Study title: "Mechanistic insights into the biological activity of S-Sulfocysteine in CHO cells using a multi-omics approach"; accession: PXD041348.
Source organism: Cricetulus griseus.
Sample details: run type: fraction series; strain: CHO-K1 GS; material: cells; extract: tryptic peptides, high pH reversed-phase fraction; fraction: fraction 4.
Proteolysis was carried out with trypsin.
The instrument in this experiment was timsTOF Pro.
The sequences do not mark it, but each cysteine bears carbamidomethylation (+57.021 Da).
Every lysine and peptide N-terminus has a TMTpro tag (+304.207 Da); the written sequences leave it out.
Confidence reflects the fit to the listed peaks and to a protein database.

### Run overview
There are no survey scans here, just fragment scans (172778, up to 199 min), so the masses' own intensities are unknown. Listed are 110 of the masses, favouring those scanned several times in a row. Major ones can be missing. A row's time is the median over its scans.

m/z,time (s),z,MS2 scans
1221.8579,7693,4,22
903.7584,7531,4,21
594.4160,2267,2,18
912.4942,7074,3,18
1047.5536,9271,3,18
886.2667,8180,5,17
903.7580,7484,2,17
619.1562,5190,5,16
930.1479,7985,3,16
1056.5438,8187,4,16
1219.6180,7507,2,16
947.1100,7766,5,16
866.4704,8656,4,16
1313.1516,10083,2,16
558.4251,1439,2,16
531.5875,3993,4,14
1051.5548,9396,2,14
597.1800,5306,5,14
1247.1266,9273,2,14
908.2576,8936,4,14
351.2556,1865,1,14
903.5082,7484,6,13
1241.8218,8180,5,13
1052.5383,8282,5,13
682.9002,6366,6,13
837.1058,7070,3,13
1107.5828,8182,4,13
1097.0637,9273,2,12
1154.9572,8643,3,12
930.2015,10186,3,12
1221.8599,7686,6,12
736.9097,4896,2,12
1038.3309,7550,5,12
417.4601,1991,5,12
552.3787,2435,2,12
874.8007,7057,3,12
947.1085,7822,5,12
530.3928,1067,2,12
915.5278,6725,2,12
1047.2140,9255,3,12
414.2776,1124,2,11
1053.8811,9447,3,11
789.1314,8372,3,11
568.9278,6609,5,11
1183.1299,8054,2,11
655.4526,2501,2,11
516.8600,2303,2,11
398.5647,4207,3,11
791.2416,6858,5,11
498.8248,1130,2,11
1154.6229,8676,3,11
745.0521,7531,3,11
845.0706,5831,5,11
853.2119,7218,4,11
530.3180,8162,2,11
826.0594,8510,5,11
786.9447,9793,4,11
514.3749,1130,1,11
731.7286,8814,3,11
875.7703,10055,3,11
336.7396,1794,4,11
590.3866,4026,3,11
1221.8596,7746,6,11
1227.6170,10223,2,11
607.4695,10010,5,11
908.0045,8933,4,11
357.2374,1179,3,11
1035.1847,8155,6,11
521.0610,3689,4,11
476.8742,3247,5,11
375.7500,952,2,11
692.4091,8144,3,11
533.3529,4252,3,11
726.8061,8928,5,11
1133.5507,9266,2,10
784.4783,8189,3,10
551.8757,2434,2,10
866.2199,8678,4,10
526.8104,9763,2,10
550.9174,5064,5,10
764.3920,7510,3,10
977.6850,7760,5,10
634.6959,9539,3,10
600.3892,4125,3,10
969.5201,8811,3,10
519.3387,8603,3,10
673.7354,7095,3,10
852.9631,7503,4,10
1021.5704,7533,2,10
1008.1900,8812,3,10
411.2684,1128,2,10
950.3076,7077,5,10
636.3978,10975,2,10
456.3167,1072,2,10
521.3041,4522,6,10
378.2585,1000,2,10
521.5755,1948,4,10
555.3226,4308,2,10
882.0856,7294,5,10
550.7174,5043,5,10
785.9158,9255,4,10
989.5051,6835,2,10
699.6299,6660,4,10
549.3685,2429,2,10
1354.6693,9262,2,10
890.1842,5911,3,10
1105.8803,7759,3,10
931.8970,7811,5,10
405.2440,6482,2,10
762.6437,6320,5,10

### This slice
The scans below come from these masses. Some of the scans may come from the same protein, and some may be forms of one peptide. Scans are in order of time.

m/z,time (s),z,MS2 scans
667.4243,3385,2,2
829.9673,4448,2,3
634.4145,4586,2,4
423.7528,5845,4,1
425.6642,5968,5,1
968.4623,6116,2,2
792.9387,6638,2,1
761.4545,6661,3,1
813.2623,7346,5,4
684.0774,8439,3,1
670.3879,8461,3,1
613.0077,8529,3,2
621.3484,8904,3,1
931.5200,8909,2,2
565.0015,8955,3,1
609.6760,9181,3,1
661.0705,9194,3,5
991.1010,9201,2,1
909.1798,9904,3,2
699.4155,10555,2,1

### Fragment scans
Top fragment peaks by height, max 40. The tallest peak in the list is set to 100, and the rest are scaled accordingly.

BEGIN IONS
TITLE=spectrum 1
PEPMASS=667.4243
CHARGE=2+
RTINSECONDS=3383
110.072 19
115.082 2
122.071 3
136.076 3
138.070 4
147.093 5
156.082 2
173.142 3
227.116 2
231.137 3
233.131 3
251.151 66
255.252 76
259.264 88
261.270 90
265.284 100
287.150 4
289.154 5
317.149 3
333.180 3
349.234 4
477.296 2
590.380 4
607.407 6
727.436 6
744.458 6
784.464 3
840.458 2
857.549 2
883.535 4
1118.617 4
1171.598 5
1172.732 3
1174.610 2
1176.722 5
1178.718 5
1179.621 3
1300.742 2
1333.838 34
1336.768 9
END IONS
Best match: TALHGVK
Posterior probability: 90%
Fragment annotation:
mz,ion
110.072,immonium H
477.296,b2
590.380,b3
607.407,y3
727.436,b4
744.458,y4
784.464,b5
857.549,y5
883.535,b6
1333.838,precursor

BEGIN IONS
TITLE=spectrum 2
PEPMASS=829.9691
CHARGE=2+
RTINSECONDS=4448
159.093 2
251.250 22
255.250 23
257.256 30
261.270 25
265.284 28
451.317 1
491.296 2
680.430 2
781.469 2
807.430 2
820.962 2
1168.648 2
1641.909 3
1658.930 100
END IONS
Best match: WGASTATTQK
Posterior probability: 90%
Fragment annotation:
mz,ion
159.093,immonium W
451.317,y1
491.296,b1
680.430,y3
781.469,y4
807.430,b5
820.962,precursor-18^2
1168.648,y9
1658.930,precursor

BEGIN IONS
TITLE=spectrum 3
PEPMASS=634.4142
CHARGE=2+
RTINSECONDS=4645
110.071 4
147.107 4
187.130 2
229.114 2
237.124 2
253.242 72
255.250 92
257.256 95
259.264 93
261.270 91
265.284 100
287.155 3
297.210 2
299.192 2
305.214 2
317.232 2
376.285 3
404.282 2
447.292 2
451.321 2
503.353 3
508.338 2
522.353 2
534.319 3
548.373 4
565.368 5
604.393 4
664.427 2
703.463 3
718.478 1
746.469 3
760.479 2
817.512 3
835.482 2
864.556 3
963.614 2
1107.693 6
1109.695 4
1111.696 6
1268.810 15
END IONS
Best match: VVTVGGK
Posterior probability: 90%
Fragment annotation:
mz,ion
305.214,whole tag
376.285,a1
404.282,b1
451.321,y1
503.353,b2
508.338,y2
565.368,y3
604.393,b3
664.427,y4
703.463,b4
760.479,b5
817.512,b6
864.556,y6

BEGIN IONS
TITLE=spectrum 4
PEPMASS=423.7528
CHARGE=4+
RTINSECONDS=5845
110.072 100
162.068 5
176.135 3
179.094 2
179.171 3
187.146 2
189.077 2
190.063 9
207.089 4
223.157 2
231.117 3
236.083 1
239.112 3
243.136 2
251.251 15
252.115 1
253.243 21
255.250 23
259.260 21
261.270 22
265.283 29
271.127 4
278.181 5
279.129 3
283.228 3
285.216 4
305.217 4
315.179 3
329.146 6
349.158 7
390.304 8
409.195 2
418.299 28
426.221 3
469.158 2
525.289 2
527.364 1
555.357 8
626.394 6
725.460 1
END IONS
Best match: LHAVVETLVNHR
Posterior probability: 99%
Fragment annotation:
mz,ion
110.072,immonium H
278.181,b2^2
305.217,whole tag
390.304,a1
409.195,y3-17
418.299,b1
426.221,y3
525.289,y4
527.364,a2
555.357,b2
626.394,b3
725.460,b4

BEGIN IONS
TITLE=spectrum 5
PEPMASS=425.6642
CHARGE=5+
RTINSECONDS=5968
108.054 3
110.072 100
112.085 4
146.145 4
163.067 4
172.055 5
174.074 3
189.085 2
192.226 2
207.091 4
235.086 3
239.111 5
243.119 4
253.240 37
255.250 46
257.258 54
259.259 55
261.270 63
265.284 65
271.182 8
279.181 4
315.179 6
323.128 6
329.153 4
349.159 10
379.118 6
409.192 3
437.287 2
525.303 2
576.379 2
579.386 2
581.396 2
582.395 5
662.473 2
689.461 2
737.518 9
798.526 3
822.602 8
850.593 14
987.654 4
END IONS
Best match: KLHAVVETLVNHR
Posterior probability: 90%
Fragment annotation:
mz,ion
110.072,immonium H
409.192,y3-17
579.386,b5^2
737.518,b1
822.602,a2
850.593,b2
987.654,b3

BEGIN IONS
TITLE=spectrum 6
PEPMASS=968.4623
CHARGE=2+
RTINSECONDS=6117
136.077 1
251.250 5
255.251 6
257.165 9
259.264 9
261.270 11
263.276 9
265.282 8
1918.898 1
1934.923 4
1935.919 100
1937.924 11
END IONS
Best match: FSCMCPQGYQVVR
Posterior probability: 60%
Fragment annotation:
mz,ion
136.077,immonium Y
257.165,y2-17
1935.919,precursor

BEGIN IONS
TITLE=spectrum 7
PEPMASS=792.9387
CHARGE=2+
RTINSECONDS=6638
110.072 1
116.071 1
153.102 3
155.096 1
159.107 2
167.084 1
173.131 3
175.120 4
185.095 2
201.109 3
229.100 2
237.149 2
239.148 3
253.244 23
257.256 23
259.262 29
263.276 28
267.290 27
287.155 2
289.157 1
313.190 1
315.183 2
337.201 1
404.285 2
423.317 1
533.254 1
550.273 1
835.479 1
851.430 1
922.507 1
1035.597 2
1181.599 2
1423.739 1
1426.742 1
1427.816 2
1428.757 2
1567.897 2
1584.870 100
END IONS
Best match: VTTQTSLPMFR
Posterior probability: 90%
Fragment annotation:
mz,ion
175.120,y1
404.285,b1
533.254,y4-17
550.273,y4
835.479,b5
851.430,y7
922.507,b6
1035.597,b7
1181.599,y10
1584.870,precursor

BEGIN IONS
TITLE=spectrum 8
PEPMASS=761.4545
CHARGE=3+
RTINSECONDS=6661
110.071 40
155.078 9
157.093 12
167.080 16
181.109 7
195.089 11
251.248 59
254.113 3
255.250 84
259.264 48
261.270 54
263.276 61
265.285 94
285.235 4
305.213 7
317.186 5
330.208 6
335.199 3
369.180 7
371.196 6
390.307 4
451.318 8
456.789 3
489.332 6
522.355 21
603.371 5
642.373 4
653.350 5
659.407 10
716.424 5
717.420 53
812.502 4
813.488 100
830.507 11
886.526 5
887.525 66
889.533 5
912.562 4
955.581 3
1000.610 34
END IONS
Best match: LANGGLGLPSSVVPGHAK
Posterior probability: 99%
Fragment annotation:
mz,ion
110.071,immonium H
195.089,internal GH
305.213,whole tag
330.208,y3^2
390.307,a1
451.318,y1
456.789,y6^2
489.332,b2
522.355,y2
603.371,b3
659.407,y3
716.424,y4
717.420,b5
812.502,b6-18
813.488,y5
830.507,b6
887.525,b7
912.562,y6
1000.610,b8

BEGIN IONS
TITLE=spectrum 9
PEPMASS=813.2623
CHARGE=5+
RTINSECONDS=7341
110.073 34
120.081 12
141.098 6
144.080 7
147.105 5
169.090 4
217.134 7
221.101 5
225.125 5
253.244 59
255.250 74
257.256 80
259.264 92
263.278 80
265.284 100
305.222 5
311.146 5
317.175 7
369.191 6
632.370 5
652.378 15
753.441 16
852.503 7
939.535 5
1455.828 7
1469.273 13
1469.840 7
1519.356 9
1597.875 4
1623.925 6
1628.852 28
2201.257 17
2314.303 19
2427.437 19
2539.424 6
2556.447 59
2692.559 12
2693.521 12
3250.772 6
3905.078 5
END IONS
Best match: IALDKNPETRPSAAQLLEHPFVSSVTSNK
Posterior probability: 90%
Fragment annotation:
mz,ion
110.073,immonium H
120.081,immonium F
753.441,y4
852.503,y5
939.535,y6
2201.257,b15
2314.303,b16
2427.437,b17
2539.424,b18-17
2556.447,b18
2693.521,b19

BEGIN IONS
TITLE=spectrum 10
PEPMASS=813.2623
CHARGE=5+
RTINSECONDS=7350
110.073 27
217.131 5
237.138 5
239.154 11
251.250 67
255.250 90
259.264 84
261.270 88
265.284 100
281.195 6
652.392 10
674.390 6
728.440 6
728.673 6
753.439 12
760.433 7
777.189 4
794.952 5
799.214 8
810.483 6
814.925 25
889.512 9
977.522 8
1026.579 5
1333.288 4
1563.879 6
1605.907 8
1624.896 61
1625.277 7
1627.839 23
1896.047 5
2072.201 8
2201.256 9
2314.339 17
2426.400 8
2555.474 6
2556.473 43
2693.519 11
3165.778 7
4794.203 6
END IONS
Same precursor as scan 9 and at about the same time. The peaks in common include that scan's b15, b16, b18, b19 and y4.
Best match: IALDKNPETRPSAAQLLEHPFVSSVTSNK
Posterior probability: 90%
Fragment annotation:
mz,ion
110.073,immonium H
652.392,y3
753.439,y4
1026.579,y7
1605.907,b24^2
2201.256,b15
2314.339,b16
2556.473,b18
2693.519,b19

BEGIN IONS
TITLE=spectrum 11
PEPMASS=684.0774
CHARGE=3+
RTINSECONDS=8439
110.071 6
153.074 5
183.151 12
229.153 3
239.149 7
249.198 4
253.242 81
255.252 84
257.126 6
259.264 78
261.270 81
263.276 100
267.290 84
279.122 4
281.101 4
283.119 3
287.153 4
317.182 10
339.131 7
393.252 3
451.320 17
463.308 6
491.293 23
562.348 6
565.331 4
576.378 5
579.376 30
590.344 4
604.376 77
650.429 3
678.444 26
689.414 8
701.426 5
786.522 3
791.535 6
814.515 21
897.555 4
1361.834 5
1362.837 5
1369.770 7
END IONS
Best match: WLPLTESQIVQK
Posterior probability: 99%
Fragment annotation:
mz,ion
451.320,y1
491.293,b1
562.348,y2-17
576.378,a2
579.376,y2
604.376,b2
678.444,y3
701.426,b3
786.522,a4
791.535,y4
814.515,b4
897.555,b5-18

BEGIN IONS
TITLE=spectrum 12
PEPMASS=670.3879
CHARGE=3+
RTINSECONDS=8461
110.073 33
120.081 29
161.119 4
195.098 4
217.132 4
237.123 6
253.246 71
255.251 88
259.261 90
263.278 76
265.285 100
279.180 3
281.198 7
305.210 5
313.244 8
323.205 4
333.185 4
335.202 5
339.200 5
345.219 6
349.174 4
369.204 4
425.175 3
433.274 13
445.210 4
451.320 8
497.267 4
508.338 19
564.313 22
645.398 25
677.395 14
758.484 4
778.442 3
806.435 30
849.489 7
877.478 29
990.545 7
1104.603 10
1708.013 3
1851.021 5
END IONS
Best match: QMLEALNFLHGK
Posterior probability: 99%
Fragment annotation:
mz,ion
110.073,immonium H
120.081,immonium F
323.205,y3^2
433.274,b1
445.210,internal MLEA
451.320,y1
508.338,y2
564.313,b2
645.398,y3
677.395,b3
758.484,y4
778.442,a4
806.435,b4
877.478,b5
990.545,b6
1104.603,b7

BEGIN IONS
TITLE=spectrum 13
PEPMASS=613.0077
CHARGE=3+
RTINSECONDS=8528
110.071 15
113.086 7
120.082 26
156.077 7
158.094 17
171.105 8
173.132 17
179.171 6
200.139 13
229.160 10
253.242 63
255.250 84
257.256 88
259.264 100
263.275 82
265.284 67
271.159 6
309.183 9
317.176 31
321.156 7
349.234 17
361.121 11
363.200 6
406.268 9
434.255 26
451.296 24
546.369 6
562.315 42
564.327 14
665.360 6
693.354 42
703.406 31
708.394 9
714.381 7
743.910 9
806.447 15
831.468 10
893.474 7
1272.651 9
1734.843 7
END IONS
Best match: EQMISLQNLLTSR
Posterior probability: 99%
Fragment annotation:
mz,ion
158.094,y1-17
363.200,y3
406.268,a1
434.255,b1
562.315,b2
564.327,y10-17^2
665.360,a3
693.354,b3
703.406,y6
806.447,b4
831.468,y7
893.474,b5

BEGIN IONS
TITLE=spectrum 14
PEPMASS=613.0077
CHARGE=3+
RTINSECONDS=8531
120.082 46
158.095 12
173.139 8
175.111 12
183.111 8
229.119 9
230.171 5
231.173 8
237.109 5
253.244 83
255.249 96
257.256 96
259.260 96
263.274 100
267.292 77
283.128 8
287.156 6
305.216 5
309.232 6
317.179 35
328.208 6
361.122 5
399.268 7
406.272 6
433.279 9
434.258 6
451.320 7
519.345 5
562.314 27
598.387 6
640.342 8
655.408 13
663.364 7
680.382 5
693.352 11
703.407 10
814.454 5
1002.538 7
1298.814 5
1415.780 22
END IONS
Same precursor as scan 13 and at about the same time. Recurring here: scan 13's b1, b2, b3 and y6.
Best match: EQMISLQNLLTSR
Posterior probability: 90%
Fragment annotation:
mz,ion
158.095,y1-17
305.216,whole tag
434.258,b1
562.314,b2
693.352,b3
703.407,y6
814.454,y7-17

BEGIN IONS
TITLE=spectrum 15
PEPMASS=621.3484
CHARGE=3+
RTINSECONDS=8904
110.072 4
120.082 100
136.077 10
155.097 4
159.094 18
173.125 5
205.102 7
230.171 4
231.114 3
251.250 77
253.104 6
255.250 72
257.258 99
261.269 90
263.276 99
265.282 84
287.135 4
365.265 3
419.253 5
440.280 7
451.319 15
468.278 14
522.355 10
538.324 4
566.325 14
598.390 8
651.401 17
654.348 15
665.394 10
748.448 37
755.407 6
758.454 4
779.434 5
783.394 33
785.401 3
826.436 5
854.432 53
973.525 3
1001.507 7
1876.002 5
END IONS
Best match: YWEAFLPEAK
Posterior probability: 99%
Fragment annotation:
mz,ion
120.082,immonium F
136.077,immonium Y
159.094,immonium W
440.280,a1
451.319,y1
468.278,b1
522.355,y2
651.401,y3
654.348,b2
748.448,y4
755.407,a3
783.394,b3
826.436,a4
854.432,b4
1001.507,b5

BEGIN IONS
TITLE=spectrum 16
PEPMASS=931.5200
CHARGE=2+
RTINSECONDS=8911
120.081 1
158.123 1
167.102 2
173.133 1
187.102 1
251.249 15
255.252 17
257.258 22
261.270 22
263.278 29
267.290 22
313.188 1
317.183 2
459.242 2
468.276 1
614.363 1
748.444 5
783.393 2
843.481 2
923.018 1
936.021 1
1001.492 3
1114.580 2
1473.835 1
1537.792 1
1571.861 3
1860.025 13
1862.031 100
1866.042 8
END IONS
The same neutral mass as scan 15, in a different charge state and at about the same time. Recurring here: that scan's b1, b3, b5 and y4.
Best match: YWEAFLPEAK
Posterior probability: 90%
Fragment annotation:
mz,ion
120.081,immonium F
468.276,b1
748.444,y4
783.393,b3
1001.492,b5
1114.580,b6

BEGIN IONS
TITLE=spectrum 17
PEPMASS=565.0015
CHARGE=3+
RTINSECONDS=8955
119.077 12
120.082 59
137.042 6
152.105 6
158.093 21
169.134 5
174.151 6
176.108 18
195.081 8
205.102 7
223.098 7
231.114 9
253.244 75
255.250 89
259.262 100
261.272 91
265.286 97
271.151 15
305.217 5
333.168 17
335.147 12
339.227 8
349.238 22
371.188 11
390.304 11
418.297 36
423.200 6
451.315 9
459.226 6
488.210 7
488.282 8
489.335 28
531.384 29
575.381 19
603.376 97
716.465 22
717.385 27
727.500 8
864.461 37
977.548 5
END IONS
Best match: LANILFTQELAR
Posterior probability: 99%
Fragment annotation:
mz,ion
120.082,immonium F
158.093,y1-17
390.304,a1
418.297,b1
488.282,y4
489.335,b2
575.381,a3
603.376,b3
716.465,b4
717.385,y6
864.461,y7
977.548,y8

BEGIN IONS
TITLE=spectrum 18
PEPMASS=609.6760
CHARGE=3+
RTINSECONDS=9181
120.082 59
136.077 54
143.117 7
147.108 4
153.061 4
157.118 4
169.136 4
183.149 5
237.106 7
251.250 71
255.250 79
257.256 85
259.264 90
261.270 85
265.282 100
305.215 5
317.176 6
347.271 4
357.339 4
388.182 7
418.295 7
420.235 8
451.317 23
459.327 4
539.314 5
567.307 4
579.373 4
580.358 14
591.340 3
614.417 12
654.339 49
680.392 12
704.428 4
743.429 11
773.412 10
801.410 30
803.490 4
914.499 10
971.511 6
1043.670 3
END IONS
Best match: FSDFLGLYEK
Posterior probability: 99%
Fragment annotation:
mz,ion
120.082,immonium F
136.077,immonium Y
305.215,whole tag
451.317,y1
539.314,b2
580.358,y2
654.339,b3
743.429,y3
773.412,a4
801.410,b4
914.499,b5
971.511,b6

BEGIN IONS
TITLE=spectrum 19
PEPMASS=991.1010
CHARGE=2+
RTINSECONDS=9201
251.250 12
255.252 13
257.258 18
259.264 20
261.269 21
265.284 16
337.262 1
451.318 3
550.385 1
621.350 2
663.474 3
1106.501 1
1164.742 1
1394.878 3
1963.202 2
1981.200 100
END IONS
Best match: QTSPVSAMLVLVK
Posterior probability: 90%
Fragment annotation:
mz,ion
451.318,y1
550.385,y2
621.350,b3
663.474,y3
1164.742,y8
1981.200,precursor

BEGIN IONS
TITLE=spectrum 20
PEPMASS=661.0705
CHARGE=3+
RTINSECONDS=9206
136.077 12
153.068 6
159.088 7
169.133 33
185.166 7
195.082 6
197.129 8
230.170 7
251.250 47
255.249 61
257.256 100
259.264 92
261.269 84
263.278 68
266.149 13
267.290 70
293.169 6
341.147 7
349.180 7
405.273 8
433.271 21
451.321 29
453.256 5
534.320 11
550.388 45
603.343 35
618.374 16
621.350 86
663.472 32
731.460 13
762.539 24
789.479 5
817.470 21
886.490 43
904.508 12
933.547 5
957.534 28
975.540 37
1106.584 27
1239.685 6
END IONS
The same neutral mass as scan 19, at another charge and at about the same time. The peaks in common include that scan's b3, y1, y2 and y3.
Best match: QTSPVSAMLVLVK
Posterior probability: 99%
Fragment annotation:
mz,ion
405.273,a1
433.271,b1
451.321,y1
534.320,b2
550.388,y2
603.343,b3-18
621.350,b3
663.472,y3
762.539,y4
789.479,a5
817.470,b5
886.490,b6-18
904.508,b6
957.534,b7-18
975.540,b7
1106.584,b8

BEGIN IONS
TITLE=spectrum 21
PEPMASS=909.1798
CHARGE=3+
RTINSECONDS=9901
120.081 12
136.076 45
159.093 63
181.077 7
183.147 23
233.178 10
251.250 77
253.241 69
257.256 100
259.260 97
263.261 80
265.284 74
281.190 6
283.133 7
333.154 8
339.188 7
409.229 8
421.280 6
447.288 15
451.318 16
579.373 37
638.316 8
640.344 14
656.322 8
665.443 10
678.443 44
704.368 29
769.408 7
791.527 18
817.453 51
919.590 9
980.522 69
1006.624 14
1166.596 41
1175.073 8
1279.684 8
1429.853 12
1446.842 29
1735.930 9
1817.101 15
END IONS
Compared with scan 11, the neutral mass is about 675.31 Da heavier. Recurring here: scan 11's y1, y2, y3 and y4. Shifted by that mass: scan 11's b1 to 1166.596 (b7 here), b2 to 1279.684 (b8 here).
Best match: AAPCIYWLPLTESQIVQK
Posterior probability: 99%
Fragment annotation:
mz,ion
136.076,immonium Y
159.093,immonium W
447.288,b2
451.318,y1
579.373,y2
656.322,internal PLTESQ
678.443,y3
704.368,b4
791.527,y4
817.453,b5
919.590,y5
980.522,b6
1006.624,y6
1166.596,b7
1279.684,b8
1446.842,y10

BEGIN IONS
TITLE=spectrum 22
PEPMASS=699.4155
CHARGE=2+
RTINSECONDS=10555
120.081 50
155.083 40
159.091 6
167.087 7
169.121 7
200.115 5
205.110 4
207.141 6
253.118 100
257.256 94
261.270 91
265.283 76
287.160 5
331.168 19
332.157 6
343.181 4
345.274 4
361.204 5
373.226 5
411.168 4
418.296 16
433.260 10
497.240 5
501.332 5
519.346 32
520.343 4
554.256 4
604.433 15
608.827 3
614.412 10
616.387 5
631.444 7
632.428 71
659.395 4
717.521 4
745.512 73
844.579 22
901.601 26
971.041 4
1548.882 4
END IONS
Best match: LTIIVGPFSF
Posterior probability: 90%
Fragment annotation:
mz,ion
120.081,immonium F
253.118,y2
332.157,internal PFS
418.296,b1
497.240,y4
501.332,b2-18
519.346,b2
554.256,y5
604.433,a3
614.412,b3-18
632.428,b3
717.521,a4
745.512,b4
844.579,b5
901.601,b6

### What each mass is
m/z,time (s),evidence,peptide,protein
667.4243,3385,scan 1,TALHGVK,Acin1
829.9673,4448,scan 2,WGASTATTQK,Acin1
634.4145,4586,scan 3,VVTVGGK,Rab4b
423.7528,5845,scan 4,LHAVVETLVNHR,Snx1
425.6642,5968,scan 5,KLHAVVETLVNHR,Snx1
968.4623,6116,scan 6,FSCMCPQGYQVVR (uncertain),"Efemp1, if the peptide is right"
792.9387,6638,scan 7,VTTQTSLPMFR,Snx1
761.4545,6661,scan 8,LANGGLGLPSSVVPGHAK,non-specific serine/threonine protein kinase (G3H9P3)
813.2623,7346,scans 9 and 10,IALDKNPETRPSAAQLLEHPFVSSVTSNK,non-specific serine/threonine protein kinase (G3H9P3)
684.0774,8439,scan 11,WLPLTESQIVQK,Acin1
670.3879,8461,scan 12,QMLEALNFLHGK,non-specific serine/threonine protein kinase (G3H9P3)
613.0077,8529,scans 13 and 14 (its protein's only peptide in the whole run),EQMISLQNLLTSR,U3 small nucleolar RNA-associated protein 14-like A (G3H3X5) (rests on one peptide)
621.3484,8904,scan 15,YWEAFLPEAK,Snx1
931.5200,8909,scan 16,YWEAFLPEAK,Snx1
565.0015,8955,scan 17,LANILFTQELAR,NADP-retinol dehydrogenase (A0A061I382)
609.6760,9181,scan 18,FSDFLGLYEK,Snx1
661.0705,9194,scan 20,QTSPVSAMLVLVK,Efemp1
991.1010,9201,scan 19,QTSPVSAMLVLVK,Efemp1
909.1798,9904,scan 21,AAPCIYWLPLTESQIVQK,Acin1
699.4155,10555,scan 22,LTIIVGPFSF,Efemp1

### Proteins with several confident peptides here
- Scans 1, 2, 11 and 21: 4 peptides of Apoptotic chromatin condensation inducer in the nucleus (Acin1, A0A9J7F2V6). These scans cover residues 853-862, 1068-1074 and 1221-1238 of its 1340 residues.
- Scans 4, 5, 7, 15, 16 and 18: 5 peptides of Sorting nexin-1 (Snx1, G3H530). These scans cover residues 167-177, 187-196, 325-337 and 510-519 of its 522 residues.
- Scans 8, 9, 10 and 12: 3 peptides of non-specific serine/threonine protein kinase (I79_007123, G3H9P3). These scans cover residues 140-151, 273-301 and 468-485 of its 1359 residues.
- Scans 19, 20 and 22: 2 peptides of EGF-containing fibulin-like extracellular matrix protein 1 (Efemp1, A0A9J7EZM5). These scans cover residues 463-475 and 506-515 of its 515 residues. Scan 6 may belong here too.